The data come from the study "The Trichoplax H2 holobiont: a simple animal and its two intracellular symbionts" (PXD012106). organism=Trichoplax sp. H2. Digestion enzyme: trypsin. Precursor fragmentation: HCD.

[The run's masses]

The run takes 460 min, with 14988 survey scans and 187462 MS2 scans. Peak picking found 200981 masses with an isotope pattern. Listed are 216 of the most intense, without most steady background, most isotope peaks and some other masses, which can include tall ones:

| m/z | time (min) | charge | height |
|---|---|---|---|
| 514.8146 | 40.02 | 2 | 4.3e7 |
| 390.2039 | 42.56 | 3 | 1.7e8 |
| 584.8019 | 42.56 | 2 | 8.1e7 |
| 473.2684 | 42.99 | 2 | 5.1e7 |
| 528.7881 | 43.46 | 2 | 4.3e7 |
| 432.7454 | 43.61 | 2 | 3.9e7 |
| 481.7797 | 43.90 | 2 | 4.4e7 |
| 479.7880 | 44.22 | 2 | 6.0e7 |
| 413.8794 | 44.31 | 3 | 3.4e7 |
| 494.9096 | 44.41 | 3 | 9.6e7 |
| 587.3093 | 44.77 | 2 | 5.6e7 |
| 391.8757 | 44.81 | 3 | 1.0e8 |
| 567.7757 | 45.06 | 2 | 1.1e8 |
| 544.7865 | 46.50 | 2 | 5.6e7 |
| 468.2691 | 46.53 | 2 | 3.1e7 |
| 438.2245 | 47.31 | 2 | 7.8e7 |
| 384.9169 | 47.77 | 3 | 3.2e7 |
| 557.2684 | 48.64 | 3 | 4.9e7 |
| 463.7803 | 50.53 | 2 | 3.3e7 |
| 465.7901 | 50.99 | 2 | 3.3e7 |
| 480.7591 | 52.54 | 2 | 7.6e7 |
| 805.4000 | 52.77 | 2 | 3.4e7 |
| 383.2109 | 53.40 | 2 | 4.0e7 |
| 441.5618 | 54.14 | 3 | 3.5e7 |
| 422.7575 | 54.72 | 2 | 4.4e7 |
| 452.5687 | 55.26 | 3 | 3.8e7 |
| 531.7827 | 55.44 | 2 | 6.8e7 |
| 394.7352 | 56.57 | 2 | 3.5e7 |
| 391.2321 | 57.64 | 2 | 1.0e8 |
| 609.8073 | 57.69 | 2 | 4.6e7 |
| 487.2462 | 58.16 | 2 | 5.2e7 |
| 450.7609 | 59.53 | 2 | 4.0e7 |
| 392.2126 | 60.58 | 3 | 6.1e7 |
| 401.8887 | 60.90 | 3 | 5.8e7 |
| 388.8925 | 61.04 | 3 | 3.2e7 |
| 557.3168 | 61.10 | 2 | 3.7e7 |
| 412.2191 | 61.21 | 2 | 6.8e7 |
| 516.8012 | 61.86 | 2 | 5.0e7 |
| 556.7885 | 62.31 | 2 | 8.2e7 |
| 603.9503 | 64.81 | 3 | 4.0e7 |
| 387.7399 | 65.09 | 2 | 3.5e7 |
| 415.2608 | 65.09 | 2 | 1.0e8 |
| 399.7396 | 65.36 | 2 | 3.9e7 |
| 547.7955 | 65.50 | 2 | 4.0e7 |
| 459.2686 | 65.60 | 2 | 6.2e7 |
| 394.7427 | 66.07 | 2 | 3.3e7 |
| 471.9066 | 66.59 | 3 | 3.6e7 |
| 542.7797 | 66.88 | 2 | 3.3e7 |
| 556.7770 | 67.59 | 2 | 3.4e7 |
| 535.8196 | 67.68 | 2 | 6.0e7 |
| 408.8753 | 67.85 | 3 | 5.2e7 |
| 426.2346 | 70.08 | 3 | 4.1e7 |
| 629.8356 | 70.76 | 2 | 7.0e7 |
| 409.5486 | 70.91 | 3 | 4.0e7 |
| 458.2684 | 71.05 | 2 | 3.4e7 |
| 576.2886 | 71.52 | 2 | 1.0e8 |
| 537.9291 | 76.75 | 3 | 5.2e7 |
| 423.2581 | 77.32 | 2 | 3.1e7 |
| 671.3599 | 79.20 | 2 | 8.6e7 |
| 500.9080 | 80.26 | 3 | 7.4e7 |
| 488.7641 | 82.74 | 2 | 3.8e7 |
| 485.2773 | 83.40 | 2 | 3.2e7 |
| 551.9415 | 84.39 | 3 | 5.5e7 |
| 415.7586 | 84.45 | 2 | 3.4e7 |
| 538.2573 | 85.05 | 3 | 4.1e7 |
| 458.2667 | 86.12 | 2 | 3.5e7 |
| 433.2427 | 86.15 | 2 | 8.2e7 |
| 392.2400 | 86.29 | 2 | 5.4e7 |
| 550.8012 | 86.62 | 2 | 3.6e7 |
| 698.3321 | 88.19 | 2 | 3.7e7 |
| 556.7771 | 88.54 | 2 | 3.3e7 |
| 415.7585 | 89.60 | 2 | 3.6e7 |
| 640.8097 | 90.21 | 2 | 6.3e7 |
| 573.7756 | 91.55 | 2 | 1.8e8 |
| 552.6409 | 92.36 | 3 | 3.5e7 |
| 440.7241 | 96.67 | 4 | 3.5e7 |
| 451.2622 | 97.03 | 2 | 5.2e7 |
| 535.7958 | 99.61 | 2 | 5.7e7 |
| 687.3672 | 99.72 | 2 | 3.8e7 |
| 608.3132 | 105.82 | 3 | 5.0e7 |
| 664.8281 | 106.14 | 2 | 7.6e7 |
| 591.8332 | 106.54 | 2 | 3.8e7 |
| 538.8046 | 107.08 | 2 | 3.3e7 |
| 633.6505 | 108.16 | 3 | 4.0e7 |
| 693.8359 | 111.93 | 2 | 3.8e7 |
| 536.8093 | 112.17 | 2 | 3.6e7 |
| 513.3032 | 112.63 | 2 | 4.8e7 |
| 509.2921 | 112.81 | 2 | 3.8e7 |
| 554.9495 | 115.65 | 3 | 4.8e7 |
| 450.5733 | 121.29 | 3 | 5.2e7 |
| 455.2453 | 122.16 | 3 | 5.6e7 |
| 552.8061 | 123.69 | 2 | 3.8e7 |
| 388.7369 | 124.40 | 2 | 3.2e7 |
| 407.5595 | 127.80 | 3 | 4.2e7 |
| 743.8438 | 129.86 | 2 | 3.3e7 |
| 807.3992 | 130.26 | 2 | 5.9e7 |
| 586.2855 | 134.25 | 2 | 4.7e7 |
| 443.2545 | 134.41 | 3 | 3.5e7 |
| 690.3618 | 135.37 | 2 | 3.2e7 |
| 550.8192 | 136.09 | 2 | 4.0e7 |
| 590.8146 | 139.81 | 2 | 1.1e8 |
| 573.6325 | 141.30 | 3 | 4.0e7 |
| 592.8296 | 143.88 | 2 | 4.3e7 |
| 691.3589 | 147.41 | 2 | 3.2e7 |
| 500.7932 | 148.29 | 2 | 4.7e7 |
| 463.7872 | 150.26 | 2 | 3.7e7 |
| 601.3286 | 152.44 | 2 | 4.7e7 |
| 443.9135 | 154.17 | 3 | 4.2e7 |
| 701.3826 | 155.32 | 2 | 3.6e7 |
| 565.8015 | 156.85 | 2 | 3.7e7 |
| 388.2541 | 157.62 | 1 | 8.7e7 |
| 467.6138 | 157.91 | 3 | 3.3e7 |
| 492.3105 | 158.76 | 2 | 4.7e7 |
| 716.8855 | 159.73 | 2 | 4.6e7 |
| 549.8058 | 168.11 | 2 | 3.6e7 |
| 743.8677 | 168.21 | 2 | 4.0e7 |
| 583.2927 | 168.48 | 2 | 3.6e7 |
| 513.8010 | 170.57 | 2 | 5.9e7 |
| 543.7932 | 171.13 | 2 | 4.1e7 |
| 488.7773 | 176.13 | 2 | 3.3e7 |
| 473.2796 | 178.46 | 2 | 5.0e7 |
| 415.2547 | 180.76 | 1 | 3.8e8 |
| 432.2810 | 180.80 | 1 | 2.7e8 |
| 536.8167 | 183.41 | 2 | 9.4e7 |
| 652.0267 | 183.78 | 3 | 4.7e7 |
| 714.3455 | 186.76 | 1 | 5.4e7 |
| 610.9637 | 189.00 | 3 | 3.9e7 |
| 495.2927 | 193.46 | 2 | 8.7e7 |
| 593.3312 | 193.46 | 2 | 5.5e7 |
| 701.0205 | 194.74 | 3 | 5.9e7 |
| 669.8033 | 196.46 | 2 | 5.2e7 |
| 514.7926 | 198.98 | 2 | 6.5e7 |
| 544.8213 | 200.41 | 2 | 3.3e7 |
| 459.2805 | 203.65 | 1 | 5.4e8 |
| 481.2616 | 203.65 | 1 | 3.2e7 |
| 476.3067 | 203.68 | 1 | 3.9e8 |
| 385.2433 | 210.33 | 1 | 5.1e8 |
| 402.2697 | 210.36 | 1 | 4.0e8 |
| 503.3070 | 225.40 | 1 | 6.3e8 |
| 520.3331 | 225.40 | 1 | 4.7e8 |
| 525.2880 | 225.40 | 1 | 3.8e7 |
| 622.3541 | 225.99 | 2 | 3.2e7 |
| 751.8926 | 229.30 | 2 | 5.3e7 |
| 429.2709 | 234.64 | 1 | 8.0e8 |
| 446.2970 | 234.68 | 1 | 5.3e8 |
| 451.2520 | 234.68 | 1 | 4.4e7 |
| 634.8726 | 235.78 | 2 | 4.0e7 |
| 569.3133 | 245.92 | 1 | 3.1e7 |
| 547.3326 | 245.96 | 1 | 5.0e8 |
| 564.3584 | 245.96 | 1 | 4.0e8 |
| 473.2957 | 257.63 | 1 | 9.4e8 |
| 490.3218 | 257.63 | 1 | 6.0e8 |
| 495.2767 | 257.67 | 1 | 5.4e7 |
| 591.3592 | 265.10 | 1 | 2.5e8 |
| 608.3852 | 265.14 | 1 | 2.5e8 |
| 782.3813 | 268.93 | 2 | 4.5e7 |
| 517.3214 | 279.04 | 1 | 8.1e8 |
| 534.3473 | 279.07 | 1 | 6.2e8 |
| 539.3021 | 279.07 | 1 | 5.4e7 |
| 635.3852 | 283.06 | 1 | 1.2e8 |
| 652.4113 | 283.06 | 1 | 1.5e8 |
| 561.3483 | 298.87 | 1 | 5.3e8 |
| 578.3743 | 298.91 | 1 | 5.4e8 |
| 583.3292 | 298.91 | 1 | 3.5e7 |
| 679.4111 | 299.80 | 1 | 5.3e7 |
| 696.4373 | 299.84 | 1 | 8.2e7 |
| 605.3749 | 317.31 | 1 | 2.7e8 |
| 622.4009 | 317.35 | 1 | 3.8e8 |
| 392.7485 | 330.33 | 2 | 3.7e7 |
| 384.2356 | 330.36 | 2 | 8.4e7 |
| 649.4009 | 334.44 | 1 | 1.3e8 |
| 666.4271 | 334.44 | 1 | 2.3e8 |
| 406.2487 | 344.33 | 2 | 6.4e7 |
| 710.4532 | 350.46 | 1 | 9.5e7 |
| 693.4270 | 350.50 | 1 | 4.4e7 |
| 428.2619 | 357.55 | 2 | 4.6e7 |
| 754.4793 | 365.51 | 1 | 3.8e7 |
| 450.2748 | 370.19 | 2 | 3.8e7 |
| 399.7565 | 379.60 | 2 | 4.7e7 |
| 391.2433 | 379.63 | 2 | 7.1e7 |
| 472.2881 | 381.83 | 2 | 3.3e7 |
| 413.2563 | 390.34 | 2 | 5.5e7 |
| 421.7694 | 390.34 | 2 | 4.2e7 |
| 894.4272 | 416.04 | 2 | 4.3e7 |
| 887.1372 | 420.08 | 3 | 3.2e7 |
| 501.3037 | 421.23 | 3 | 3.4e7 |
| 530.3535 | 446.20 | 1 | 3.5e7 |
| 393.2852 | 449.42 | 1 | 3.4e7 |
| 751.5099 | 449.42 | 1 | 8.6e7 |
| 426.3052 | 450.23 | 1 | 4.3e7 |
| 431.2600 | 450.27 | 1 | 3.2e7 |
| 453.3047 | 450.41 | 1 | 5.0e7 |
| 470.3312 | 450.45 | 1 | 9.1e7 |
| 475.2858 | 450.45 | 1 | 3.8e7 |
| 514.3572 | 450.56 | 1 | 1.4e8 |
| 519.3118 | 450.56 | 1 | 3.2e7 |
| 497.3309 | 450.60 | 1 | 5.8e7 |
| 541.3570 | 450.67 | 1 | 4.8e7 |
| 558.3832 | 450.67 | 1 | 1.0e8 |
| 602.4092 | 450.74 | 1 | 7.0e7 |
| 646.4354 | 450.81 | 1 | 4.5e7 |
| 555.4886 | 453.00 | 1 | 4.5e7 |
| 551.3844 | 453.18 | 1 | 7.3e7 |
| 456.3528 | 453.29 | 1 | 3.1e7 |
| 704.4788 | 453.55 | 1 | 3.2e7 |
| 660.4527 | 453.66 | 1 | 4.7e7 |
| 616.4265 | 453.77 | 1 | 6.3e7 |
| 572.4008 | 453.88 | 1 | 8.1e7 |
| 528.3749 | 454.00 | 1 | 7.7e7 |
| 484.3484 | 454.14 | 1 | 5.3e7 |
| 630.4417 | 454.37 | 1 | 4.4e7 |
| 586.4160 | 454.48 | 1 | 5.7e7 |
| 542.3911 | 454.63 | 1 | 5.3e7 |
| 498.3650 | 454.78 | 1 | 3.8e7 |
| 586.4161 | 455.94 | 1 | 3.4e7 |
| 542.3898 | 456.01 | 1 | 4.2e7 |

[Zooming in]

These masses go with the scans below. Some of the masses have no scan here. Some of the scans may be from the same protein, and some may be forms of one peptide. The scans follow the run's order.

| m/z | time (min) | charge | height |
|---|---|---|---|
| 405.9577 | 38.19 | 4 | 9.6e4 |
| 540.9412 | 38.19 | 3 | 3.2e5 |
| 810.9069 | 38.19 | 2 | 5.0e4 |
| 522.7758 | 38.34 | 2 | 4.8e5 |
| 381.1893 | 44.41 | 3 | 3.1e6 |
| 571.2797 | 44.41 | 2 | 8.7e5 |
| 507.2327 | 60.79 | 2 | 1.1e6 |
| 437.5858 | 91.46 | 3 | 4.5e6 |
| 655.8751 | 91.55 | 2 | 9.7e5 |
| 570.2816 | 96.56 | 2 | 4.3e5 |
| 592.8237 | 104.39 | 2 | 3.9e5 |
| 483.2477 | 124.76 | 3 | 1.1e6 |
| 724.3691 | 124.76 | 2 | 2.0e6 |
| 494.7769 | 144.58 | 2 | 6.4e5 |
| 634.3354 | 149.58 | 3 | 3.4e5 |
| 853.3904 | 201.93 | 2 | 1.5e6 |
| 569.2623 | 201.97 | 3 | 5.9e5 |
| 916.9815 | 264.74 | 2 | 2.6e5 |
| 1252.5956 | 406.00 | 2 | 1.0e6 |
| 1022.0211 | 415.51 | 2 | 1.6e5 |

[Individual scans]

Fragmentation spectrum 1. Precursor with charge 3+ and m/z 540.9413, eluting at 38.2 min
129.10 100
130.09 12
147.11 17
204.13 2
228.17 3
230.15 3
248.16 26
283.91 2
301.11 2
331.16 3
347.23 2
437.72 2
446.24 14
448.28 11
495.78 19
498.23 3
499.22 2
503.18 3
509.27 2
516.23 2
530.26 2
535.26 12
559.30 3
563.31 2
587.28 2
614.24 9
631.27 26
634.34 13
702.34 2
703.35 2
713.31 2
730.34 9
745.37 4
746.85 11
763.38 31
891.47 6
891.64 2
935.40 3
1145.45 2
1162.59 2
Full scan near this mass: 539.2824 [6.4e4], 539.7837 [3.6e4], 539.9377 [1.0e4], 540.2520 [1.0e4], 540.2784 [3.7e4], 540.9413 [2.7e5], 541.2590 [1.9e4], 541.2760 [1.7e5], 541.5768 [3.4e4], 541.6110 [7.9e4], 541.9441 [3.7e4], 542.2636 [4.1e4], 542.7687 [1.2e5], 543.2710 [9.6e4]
Explained peaks: 129.10 is y(1)-H2O, 130.09 is y(1)-NH3, 147.11 is y(1), 228.17 is int VK, 230.15 is y(2)-H2O, 248.16 is y(2), 301.11 is int DQG, 331.16 is b(3), 347.23 is y(3), 437.72 is y(8)-NH3 2+, 446.24 is y(8) 2+, 448.28 is y(4), 495.78 is y(9) 2+, 498.23 is b(5)-H2O, 499.22 is b(5)-NH3, 516.23 is b(5), 535.26 is precursor-NH3 3+, 563.31 is y(5), 587.28 is b(11) 2+, 614.24 is b(6)-NH3, 631.27 is b(6), 634.34 is y(6), 702.34 is a(7), 703.35 is y(13) 2+, 713.31 is b(7)-NH3, 730.34 is b(7), 745.37 is y(7)-H2O, 746.85 is y(14) 2+, 763.38 is y(7), 891.47 is y(8), 1162.59 is y(11)
Peptide: KSDQGDVKEADTVTK (confidence 0.99)
From: Nucleolar protein 56 (TRIADDRAFT_28215, B3S2U4, Trichoplax adhaerens)

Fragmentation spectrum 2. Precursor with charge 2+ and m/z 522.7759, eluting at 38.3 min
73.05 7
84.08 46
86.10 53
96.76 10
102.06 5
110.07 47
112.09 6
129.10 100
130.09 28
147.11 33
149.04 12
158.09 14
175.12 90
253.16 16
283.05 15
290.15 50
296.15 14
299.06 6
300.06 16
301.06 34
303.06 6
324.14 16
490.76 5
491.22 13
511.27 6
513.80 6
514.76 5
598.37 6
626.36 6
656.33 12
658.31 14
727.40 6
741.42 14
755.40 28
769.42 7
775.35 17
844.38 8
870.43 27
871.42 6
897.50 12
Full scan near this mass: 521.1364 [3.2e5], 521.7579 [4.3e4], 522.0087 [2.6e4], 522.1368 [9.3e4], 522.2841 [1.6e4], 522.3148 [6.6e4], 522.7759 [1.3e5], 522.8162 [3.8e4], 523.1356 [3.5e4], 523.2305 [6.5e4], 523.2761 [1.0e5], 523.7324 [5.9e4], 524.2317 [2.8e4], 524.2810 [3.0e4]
Explained peaks: 86.10 is imm L/I, 102.06 is imm E, 112.09 is imm R-NH3, 158.09 is y(1)-NH3, 175.12 is y(1), 253.16 is b(2)-NH3, 290.15 is y(2), 598.37 is a(5), 626.36 is b(5), 755.40 is b(6), 775.35 is y(6), 870.43 is b(7)
Peptide: LREQVEDR (confidence 0.99)
From: Nucleolar protein 56 (TRIADDRAFT_28215, B3S2U4, Trichoplax adhaerens)

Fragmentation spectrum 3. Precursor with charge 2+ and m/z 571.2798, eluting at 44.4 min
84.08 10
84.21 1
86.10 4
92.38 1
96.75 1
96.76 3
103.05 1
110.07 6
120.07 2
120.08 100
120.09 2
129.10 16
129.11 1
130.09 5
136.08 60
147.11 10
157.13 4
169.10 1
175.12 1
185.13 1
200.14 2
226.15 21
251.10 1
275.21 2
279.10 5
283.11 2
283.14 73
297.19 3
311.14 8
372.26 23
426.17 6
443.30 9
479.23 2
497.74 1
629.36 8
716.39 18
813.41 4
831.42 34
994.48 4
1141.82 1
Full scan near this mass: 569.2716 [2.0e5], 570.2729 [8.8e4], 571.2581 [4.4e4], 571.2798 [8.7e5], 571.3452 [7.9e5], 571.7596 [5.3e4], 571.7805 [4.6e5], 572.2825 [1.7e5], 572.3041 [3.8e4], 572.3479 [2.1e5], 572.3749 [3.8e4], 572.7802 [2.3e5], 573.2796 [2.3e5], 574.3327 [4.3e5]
Explained peaks: 84.08 is imm K-NH3, 120.08 is imm F, 129.10 is y(1)-H2O, 130.09 is y(1)-NH3, 136.08 is imm Y, 147.11 is y(1), 169.10 is int AP, 226.15 is int PK, 251.10 is int YD-CO, 275.21 is y(2), 279.10 is int YD, 283.14 is a(2), 297.19 is int APK, 311.14 is b(2), 372.26 is y(3), 426.17 is b(3), 443.30 is y(4), 497.74 is y(9) 2+, 629.36 is y(6), 716.39 is y(7), 813.41 is y(8)-H2O, 831.42 is y(8), 994.48 is y(9)
Peptide: FYDSGEAPKK (confidence 0.99)
From: Nucleolar protein 56 (TRIADDRAFT_28215, B3S2U4, Trichoplax adhaerens)

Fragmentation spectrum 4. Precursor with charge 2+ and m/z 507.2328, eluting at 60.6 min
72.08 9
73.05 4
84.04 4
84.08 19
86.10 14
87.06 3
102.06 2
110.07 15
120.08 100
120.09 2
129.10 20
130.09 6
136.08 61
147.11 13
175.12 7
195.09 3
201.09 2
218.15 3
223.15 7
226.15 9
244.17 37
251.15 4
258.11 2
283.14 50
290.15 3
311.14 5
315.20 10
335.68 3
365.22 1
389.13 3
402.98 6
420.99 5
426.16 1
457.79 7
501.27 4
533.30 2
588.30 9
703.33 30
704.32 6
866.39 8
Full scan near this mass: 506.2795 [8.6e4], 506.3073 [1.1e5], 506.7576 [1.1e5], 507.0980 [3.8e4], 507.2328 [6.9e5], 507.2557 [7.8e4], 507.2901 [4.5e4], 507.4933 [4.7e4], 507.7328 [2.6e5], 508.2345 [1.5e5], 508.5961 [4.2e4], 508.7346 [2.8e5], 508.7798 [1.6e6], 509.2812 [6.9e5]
Against scan 3, the neutral mass is about 128.09 Da lighter. Shared peaks include that scan's b(2), b(3) and y(1). Moved by the same mass: scan 3's y(3) to 244.17 (y(2) here), y(4) to 315.20 (y(3) here), y(6) to 501.27 (y(5) here), y(7) to 588.30 (y(6) here), y(8) to 703.33 (y(7) here).
Explained peaks: 84.04 is imm E-H2O, 84.08 is imm K-NH3, 102.06 is imm E, 120.08 is imm F, 129.10 is y(1)-H2O, 130.09 is y(1)-NH3, 136.08 is imm Y, 147.11 is y(1), 201.09 is int EA, 226.15 is y(2)-H2O, 244.17 is y(2), 258.11 is int GEA, 283.14 is a(2), 311.14 is b(2), 315.20 is y(3), 389.13 is int DSGE, 426.16 is b(3), 501.27 is y(5), 588.30 is y(6), 703.33 is y(7), 866.39 is y(8)
Peptide: FYDSGEAPK (confidence 0.99)
From: Nucleolar protein 56 (TRIADDRAFT_28215, B3S2U4, Trichoplax adhaerens)

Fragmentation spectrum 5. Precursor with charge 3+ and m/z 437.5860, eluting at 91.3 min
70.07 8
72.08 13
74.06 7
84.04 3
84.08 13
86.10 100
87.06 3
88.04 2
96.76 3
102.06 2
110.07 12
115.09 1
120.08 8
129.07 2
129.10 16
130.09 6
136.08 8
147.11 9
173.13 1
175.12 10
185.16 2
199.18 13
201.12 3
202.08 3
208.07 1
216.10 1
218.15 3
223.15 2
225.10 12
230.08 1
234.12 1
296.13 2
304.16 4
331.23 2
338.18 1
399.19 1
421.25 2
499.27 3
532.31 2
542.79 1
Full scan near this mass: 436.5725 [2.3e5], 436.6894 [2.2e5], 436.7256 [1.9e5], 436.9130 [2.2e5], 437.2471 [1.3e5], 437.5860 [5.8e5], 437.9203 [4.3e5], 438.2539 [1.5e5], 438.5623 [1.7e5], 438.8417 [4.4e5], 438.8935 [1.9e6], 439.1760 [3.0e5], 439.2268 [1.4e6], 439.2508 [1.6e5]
Explained peaks: 74.06 is y(1) 2+, 84.08 is imm K-NH3, 86.10 is imm L/I, 87.06 is imm N, 110.07 is imm H, 129.07 is int AG, 129.10 is y(1)-H2O, 130.09 is y(1)-NH3, 147.11 is y(1), 199.18 is a(2), 201.12 is y(2)-NH3, 202.08 is int SN, 216.10 is int AGS, 218.15 is y(2), 225.10 is int SH, 296.13 is int SHA, 331.23 is y(3), 338.18 is int ISH, 499.27 is y(10) 2+, 532.31 is y(5), 542.79 is y(11) 2+
Peptide: LISHAGSLSNLAK (confidence 0.99)
From: Nucleolar protein 56 (TRIADDRAFT_28215, B3S2U4, Trichoplax adhaerens)

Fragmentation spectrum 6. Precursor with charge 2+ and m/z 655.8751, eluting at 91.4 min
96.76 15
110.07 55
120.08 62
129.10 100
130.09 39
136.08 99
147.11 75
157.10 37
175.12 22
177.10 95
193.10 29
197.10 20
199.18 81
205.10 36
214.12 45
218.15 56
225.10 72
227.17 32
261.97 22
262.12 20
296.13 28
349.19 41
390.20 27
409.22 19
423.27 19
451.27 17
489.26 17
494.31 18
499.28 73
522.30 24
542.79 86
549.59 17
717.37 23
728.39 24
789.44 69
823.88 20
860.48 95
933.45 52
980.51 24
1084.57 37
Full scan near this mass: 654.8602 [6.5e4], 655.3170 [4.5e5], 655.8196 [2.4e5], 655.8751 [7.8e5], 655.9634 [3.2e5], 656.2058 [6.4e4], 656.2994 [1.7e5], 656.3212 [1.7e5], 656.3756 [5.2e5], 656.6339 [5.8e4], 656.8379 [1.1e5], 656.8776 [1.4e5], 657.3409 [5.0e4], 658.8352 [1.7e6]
The same neutral mass as scan 5, in a different charge state and at about the same time. The peaks in common include scan 5's y(1), y(2), y(10) 2+ and y(11) 2+.
Explained peaks: 110.07 is imm H, 129.10 is y(1)-H2O, 130.09 is y(1)-NH3, 147.11 is y(1), 197.10 is int SH-CO, 199.18 is a(2), 218.15 is y(2), 225.10 is int SH, 227.17 is b(2), 296.13 is int SHA, 409.22 is int ISHA, 423.27 is a(4), 451.27 is b(4), 494.31 is a(5), 499.28 is y(10) 2+, 522.30 is b(5), 542.79 is y(11) 2+, 789.44 is y(8), 860.48 is y(9), 980.51 is b(10), 1084.57 is y(11)
Peptide: LISHAGSLSNLAK (confidence 0.99)
From: Nucleolar protein 56 (TRIADDRAFT_28215, B3S2U4, Trichoplax adhaerens)
Probable second peptide in the scan: VGGYSEVEVNEK [z=2] - 157.10 is b(2), 214.12 is b(3), 390.20 is y(3), 489.26 is y(4), 717.37 is y(6), 933.45 is y(8)

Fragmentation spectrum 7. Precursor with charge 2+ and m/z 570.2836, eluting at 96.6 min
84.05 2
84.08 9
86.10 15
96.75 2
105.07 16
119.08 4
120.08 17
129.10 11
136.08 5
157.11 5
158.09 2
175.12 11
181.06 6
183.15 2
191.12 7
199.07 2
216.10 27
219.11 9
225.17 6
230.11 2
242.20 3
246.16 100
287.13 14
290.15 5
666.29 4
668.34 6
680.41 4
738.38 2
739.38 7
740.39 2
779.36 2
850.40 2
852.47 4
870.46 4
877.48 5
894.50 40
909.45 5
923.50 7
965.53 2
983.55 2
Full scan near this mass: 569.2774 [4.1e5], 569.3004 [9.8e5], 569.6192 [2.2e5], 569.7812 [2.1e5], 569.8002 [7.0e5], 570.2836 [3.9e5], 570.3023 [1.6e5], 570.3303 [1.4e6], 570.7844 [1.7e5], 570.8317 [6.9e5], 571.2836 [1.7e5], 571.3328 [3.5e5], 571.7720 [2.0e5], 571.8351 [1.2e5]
Explained peaks: 84.05 is imm E-H2O, 86.10 is imm L/I, 120.08 is imm F, 157.11 is y(1)-H2O, 158.09 is y(1)-NH3, 175.12 is y(1), 191.12 is a(2), 219.11 is b(2), 290.15 is b(3), 666.29 is y(5), 779.36 is y(6), 850.40 is y(7)
Peptide: FAAAIEC(cam)TTR (confidence 0.90)
From: MAGUK p55 subfamily member 5 (TRIADDRAFT_52734, B3RK67, Trichoplax adhaerens)
Probable second peptide in the scan: RIPLAEVDAR [z=2] - 246.16 is y(2), 680.41 is b(6), 870.46 is y(8), 894.50 is b(8), 965.53 is b(9), 983.55 is y(9)

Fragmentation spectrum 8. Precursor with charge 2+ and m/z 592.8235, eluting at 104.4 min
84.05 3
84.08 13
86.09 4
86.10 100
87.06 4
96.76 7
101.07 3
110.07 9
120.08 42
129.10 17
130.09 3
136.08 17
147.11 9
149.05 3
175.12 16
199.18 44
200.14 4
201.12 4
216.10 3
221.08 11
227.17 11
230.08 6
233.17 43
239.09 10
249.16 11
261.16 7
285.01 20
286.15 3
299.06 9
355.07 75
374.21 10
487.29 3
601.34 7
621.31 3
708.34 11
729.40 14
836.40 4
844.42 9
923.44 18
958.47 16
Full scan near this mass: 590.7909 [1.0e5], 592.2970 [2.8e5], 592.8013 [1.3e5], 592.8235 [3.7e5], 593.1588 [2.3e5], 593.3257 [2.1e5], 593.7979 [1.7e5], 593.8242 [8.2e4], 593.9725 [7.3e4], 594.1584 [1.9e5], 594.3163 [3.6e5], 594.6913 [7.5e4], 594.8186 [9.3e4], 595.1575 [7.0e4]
Explained peaks: 84.05 is imm Q-NH3, 86.10 is imm L/I, 87.06 is imm N, 101.07 is imm Q, 175.12 is y(1), 199.18 is a(2), 227.17 is b(2), 286.15 is y(2)-NH3, 374.21 is y(3), 487.29 is y(4), 601.34 is y(5), 729.40 is y(7), 844.42 is y(8), 958.47 is y(9)
Peptide: LLNDGANLAQR (confidence 0.99)
From: SH2 domain-containing protein (TRIADDRAFT_59641, B3S5N2, Trichoplax adhaerens)

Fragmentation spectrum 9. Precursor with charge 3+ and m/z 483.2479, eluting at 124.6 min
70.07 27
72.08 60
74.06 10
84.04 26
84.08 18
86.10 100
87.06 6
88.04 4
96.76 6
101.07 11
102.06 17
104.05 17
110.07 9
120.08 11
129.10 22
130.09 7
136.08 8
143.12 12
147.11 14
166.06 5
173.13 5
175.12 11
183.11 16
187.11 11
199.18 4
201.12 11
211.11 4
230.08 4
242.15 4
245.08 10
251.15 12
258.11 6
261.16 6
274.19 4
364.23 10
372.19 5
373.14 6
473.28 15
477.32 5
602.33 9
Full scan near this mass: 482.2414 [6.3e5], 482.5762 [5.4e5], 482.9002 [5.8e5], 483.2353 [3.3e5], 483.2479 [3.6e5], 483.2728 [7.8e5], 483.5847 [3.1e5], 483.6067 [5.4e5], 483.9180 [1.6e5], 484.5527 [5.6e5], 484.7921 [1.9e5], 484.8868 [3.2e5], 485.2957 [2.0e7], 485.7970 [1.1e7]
Explained peaks: 72.08 is imm V, 74.06 is y(1) 2+, 84.04 is imm E-H2O, 84.08 is imm K-NH3, 86.10 is imm L/I, 101.07 is imm Q, 102.06 is a(1), 129.10 is y(1)-H2O, 130.09 is y(1)-NH3, 147.11 is y(1)
Peptide: EALQEVSSLQESK (confidence 0.60); alternatively something else (confidence 0.40)
From: Nucleolar protein 56 (TRIADDRAFT_28215, B3S2U4, Trichoplax adhaerens), if the peptide is right
Probable second peptide in the scan: IHILPGTGGEAQVR [z=3] - 175.12 is y(1), 251.15 is b(2), 274.19 is y(2), 364.23 is b(3), 473.28 is y(4), 477.32 is b(4), 602.33 is y(5)

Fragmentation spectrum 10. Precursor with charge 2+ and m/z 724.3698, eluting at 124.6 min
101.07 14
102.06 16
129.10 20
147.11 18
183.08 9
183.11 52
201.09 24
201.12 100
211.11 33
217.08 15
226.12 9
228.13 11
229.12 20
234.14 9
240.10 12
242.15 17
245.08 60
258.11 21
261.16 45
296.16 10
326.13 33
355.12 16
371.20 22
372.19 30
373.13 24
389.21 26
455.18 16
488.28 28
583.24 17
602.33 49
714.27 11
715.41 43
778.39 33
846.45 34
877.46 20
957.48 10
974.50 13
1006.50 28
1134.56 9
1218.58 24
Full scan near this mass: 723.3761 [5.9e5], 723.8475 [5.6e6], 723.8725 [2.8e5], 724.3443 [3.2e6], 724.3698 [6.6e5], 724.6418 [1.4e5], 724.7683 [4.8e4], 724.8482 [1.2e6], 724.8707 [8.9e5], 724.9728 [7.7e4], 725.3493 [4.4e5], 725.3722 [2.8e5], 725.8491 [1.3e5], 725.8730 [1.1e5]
Explained peaks: 101.07 is imm Q, 102.06 is a(1), 129.10 is y(1)-H2O, 147.11 is y(1), 183.08 is b(2)-H2O, 201.09 is b(2), 234.14 is y(2), 296.16 is b(3)-H2O, 778.39 is y(7), 877.46 is y(8), 957.48 is b(9), 1006.50 is y(9), 1134.56 is y(10)
Peptide: EALQEVSSLQESK (confidence 0.99)
From: Nucleolar protein 56 (TRIADDRAFT_28215, B3S2U4, Trichoplax adhaerens)
Probable second peptide in the scan: EVDEQMLNVQNK [z=2] - 229.12 is b(2), 261.16 is y(2), 389.21 is y(3), 488.28 is y(4), 602.33 is y(5), 715.41 is y(6), 846.45 is y(7), 1218.58 is y(10)

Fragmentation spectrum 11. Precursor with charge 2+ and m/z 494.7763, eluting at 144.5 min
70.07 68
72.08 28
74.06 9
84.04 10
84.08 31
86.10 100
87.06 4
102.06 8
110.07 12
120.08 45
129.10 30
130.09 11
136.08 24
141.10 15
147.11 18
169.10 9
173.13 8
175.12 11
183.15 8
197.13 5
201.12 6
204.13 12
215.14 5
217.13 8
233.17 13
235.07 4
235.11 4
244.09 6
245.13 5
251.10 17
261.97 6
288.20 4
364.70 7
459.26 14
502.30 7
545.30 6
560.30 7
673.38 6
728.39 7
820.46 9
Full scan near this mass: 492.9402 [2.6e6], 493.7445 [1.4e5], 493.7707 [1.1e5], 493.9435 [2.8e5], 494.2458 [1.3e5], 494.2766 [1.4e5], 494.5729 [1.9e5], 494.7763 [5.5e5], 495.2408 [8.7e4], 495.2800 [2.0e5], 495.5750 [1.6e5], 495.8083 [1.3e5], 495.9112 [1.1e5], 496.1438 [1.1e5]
Explained peaks: 70.07 is imm P, 84.04 is imm E-H2O, 84.08 is imm K-NH3, 86.10 is imm L/I, 87.06 is imm N, 102.06 is imm E, 120.08 is imm F, 129.10 is y(1)-H2O, 130.09 is y(1)-NH3, 141.10 is a(2), 147.11 is y(1), 169.10 is b(2), 204.13 is y(2), 217.13 is int PF-CO, 244.09 is int NE, 245.13 is int PF, 459.26 is y(8) 2+, 560.30 is y(5), 673.38 is y(6), 820.46 is y(7)
Peptide: APFINEIGK (confidence 0.99)
From: MAGUK p55 subfamily member 5 (TRIADDRAFT_52734, B3RK67, Trichoplax adhaerens)

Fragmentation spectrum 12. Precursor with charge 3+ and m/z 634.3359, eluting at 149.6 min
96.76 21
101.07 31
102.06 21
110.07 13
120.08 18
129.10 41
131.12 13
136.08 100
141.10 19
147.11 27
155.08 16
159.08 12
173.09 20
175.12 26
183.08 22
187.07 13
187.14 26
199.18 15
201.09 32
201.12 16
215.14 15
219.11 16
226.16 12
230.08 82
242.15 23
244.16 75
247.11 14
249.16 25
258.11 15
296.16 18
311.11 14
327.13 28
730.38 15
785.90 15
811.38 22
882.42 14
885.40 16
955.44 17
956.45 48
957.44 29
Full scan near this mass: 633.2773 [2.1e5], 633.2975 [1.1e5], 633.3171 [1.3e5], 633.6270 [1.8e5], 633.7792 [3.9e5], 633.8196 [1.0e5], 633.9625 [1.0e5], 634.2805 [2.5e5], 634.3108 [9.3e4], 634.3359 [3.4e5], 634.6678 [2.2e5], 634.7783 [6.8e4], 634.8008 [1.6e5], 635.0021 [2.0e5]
Explained peaks: 101.07 is imm Q, 102.06 is a(1), 129.10 is y(1)-H2O, 147.11 is y(1), 173.09 is a(2), 183.08 is b(2)-H2O, 201.09 is b(2), 226.16 is y(2)-H2O, 244.16 is y(2), 296.16 is b(3)-H2O, 730.38 is y(13) 2+, 785.90 is y(14)-NH3 2+
Peptide: EALQEVSSLQESKDIPK (confidence 0.90)
From: Nucleolar protein 56 (TRIADDRAFT_28215, B3S2U4, Trichoplax adhaerens)

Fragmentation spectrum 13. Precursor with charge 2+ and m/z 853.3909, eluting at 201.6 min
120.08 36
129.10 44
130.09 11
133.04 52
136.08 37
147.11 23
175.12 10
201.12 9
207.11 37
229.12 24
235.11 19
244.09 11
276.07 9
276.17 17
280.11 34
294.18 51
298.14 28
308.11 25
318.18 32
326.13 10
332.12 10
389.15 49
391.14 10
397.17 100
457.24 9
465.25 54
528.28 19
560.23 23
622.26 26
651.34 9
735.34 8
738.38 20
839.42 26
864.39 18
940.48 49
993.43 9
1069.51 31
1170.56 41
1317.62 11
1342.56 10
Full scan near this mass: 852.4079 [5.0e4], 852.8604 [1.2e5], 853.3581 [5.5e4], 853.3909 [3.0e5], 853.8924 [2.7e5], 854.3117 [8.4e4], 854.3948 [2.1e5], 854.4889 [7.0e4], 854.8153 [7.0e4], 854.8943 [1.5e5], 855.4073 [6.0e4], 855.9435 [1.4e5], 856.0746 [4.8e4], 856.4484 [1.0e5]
Explained peaks: 120.08 is imm F, 129.10 is y(1)-H2O, 130.09 is y(1)-NH3, 133.04 is imm C(cam), 147.11 is y(1), 201.12 is a(2), 229.12 is b(2), 276.07 is int DC(cam), 280.11 is int C(cam)F-CO, 308.11 is int C(cam)F, 318.18 is y(3), 389.15 is b(3), 465.25 is y(4), 651.34 is y(6), 738.38 is y(7), 839.42 is y(8), 940.48 is y(9), 1069.51 is y(10), 1170.56 is y(11), 1317.62 is y(12)
Peptide: IDC(cam)FTETTSSVFGNK (confidence 0.99)
From: Nucleolar protein 56 (TRIADDRAFT_28215, B3S2U4, Trichoplax adhaerens)

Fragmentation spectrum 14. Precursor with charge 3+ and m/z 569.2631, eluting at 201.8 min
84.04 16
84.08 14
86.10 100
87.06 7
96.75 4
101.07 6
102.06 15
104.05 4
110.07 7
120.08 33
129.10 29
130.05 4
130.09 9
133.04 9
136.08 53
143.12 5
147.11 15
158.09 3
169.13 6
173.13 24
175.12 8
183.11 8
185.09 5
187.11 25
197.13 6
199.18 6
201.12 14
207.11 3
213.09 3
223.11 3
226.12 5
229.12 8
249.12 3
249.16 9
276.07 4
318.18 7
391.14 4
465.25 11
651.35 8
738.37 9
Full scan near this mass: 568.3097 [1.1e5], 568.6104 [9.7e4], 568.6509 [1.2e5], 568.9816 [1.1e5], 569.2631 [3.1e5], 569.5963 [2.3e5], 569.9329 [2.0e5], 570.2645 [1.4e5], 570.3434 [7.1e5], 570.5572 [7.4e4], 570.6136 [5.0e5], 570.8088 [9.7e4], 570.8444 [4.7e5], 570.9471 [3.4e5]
The same neutral mass as scan 13, in a different charge state and at about the same time. Shared peaks include that scan's b(2), y(1), y(3), y(4), y(6) and y(7).
Explained peaks: 84.04 is imm E-H2O, 84.08 is imm K-NH3, 86.10 is imm L/I, 87.06 is imm N, 102.06 is imm E, 120.08 is imm F, 129.10 is y(1)-H2O, 130.09 is y(1)-NH3, 133.04 is imm C(cam), 147.11 is y(1), 187.11 is int SV, 201.12 is a(2), 229.12 is b(2), 249.12 is int FT, 276.07 is int DC(cam), 318.18 is y(3), 465.25 is y(4), 651.35 is y(6), 738.37 is y(7)
Peptide: IDC(cam)FTETTSSVFGNK (confidence 0.90)
From: Nucleolar protein 56 (TRIADDRAFT_28215, B3S2U4, Trichoplax adhaerens)

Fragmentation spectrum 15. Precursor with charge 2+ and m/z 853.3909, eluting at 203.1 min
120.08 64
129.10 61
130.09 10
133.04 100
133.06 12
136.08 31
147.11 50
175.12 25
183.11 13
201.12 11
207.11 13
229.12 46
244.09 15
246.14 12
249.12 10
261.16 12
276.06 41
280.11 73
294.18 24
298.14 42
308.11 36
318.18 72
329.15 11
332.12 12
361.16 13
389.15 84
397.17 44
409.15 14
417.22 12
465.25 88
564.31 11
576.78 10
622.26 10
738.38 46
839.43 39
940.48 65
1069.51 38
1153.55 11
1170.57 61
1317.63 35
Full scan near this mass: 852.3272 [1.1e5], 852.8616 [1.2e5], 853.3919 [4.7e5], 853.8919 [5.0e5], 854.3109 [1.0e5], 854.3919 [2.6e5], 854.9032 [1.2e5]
The same precursor as scan 13, but 2 min later. The peaks in common include scan 13's y(3), y(4), y(7), y(8), y(9), y(10), y(11) and y(12).
Explained peaks: 120.08 is imm F, 129.10 is y(1)-H2O, 130.09 is y(1)-NH3, 133.04 is imm C(cam), 147.11 is y(1), 201.12 is a(2), 229.12 is b(2), 249.12 is int FT, 261.16 is y(2), 276.06 is int DC(cam), 280.11 is int C(cam)F-CO, 308.11 is int C(cam)F, 318.18 is y(3), 361.16 is a(3), 389.15 is b(3), 409.15 is int C(cam)FT, 465.25 is y(4), 564.31 is y(5), 576.78 is y(11)-H2O 2+, 738.38 is y(7), 839.43 is y(8), 940.48 is y(9), 1069.51 is y(10), 1153.55 is y(11)-NH3, 1170.57 is y(11), 1317.63 is y(12)
Peptide: IDC(cam)FTETTSSVFGNK (confidence 0.99)
From: Nucleolar protein 56 (TRIADDRAFT_28215, B3S2U4, Trichoplax adhaerens)

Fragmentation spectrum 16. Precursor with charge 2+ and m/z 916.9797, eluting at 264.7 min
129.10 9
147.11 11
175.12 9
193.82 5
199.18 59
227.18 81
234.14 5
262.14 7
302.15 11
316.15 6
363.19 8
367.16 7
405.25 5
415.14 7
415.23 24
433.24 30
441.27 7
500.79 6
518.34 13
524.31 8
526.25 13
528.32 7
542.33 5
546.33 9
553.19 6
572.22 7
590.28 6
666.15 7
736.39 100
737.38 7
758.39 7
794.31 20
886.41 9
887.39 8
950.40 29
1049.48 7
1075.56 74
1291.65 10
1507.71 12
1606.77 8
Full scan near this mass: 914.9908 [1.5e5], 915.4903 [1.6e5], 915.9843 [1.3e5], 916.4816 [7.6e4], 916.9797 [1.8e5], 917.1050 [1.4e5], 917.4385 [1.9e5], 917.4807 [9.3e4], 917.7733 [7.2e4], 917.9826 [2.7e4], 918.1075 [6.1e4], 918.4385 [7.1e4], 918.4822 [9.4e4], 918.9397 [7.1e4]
Explained peaks: 129.10 is y(1)-H2O, 147.11 is y(1), 199.18 is a(2), 227.18 is b(2), 262.14 is y(2), 316.15 is int VDT, 363.19 is y(3), 441.27 is b(4), 524.31 is b(5)-H2O, 526.25 is y(4), 590.28 is int PLYTD, 736.39 is y(6), 758.39 is b(7), 1075.56 is y(9), 1291.65 is y(11), 1507.71 is y(13), 1606.77 is y(14)
Peptide: ILVDTSEPEIPLYTDK (confidence 0.99)
From: Metallo-beta-lactamase domain-containing protein (TRIADDRAFT_61129, B3SA44, Trichoplax adhaerens)

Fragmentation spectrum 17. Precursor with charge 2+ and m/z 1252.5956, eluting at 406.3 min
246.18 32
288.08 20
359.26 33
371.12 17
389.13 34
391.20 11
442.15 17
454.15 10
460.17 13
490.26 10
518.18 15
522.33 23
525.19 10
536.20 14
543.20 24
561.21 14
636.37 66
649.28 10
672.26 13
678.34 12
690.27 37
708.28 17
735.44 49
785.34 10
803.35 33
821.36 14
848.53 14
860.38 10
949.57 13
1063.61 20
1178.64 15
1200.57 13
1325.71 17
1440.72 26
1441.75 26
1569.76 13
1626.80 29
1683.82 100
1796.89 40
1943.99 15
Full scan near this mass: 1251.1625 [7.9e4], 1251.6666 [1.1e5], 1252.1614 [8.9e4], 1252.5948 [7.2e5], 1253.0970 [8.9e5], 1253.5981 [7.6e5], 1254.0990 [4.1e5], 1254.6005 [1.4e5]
Explained peaks: none made
Peptide: none found

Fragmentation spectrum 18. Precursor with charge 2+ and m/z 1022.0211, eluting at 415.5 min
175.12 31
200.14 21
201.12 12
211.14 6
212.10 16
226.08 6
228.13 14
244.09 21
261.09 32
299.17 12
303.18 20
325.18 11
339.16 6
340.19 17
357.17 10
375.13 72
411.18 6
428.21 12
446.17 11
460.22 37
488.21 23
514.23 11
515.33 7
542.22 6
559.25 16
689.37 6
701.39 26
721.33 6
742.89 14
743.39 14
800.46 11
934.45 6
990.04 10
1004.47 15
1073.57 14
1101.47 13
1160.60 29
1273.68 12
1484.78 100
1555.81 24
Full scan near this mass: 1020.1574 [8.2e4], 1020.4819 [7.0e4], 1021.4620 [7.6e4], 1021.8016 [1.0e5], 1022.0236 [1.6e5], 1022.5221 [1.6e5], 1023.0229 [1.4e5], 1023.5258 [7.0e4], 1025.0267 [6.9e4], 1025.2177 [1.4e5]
Explained peaks: 175.12 is y(1), 200.14 is int NI-CO, 201.12 is int LS, 212.10 is int PN, 226.08 is int EN-H2O, 228.13 is int NI, 244.09 is int EN, 261.09 is b(2), 299.17 is int NIA, 303.18 is y(3), 325.18 is int PNL, 339.16 is int ENI-H2O, 357.17 is int ENI, 375.13 is b(3), 428.21 is int ENIA, 460.22 is a(4), 488.21 is b(4), 515.33 is y(5), 542.22 is b(5)-NH3, 559.25 is b(5), 701.39 is y(7), 742.89 is y(14) 2+, 743.39 is y(14) 2+ 13C, 800.46 is y(8), 1073.57 is y(10), 1160.60 is y(11), 1273.68 is y(12), 1484.78 is y(14), 1555.81 is y(15)
Peptide: MENIAPNLSC(cam)LVGELVGAR (confidence 0.99)
From: Nucleolar protein 56 (TRIADDRAFT_28215, B3S2U4, Trichoplax adhaerens)

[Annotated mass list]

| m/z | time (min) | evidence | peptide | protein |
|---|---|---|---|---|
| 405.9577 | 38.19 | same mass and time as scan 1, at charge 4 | KSDQGDVKEADTVTK | Nucleolar protein 56 (B3S2U4) |
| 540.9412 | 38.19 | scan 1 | KSDQGDVKEADTVTK | Nucleolar protein 56 (B3S2U4) |
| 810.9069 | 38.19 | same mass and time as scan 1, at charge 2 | KSDQGDVKEADTVTK | Nucleolar protein 56 (B3S2U4) |
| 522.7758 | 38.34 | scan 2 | LREQVEDR | Nucleolar protein 56 (B3S2U4) |
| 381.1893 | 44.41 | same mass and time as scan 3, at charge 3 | FYDSGEAPKK | Nucleolar protein 56 (B3S2U4) |
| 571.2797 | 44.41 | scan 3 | FYDSGEAPKK | Nucleolar protein 56 (B3S2U4) |
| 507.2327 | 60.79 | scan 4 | FYDSGEAPK | Nucleolar protein 56 (B3S2U4) |
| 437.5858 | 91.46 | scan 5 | LISHAGSLSNLAK | Nucleolar protein 56 (B3S2U4) |
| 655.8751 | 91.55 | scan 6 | LISHAGSLSNLAK | Nucleolar protein 56 (B3S2U4) |
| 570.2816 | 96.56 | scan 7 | FAAAIEC(cam)TTR | MAGUK p55 subfamily member 5 (B3RK67) |
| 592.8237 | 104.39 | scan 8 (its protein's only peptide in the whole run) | LLNDGANLAQR | SH2 domain-containing protein (B3S5N2) (rests on one peptide) |
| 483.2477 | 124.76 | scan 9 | EALQEVSSLQESK (uncertain) | Nucleolar protein 56 (B3S2U4), if the peptide is right |
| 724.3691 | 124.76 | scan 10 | EALQEVSSLQESK | Nucleolar protein 56 (B3S2U4) |
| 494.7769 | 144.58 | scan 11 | APFINEIGK | MAGUK p55 subfamily member 5 (B3RK67) |
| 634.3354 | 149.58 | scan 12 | EALQEVSSLQESKDIPK | Nucleolar protein 56 (B3S2U4) |
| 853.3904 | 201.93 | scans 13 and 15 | IDC(cam)FTETTSSVFGNK | Nucleolar protein 56 (B3S2U4) |
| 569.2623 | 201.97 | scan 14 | IDC(cam)FTETTSSVFGNK | Nucleolar protein 56 (B3S2U4) |
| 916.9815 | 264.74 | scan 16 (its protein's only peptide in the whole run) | ILVDTSEPEIPLYTDK | Metallo-beta-lactamase domain-containing protein (B3SA44) (rests on one peptide) |
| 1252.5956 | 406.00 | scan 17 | unassigned | - |
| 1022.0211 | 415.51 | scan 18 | MENIAPNLSC(cam)LVGELVGAR | Nucleolar protein 56 (B3S2U4) |

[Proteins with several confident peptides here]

- Scans 1, 2, 3, 4, 5, 6, 10, 12, 13, 14, 15 and 18: 9 peptides of Nucleolar protein 56 (TRIADDRAFT_28215, B3S2U4, Trichoplax adhaerens). These scans cover residues 289-320, 382-404, 407-416, 423-439 and 490-504 of its 543 residues. Scan 9 may belong here too.
- Scans 7 and 11: 2 peptides of MAGUK p55 subfamily member 5 (TRIADDRAFT_52734, B3RK67, Trichoplax adhaerens). These scans cover residues 585-594 and 677-685 of its 759 residues.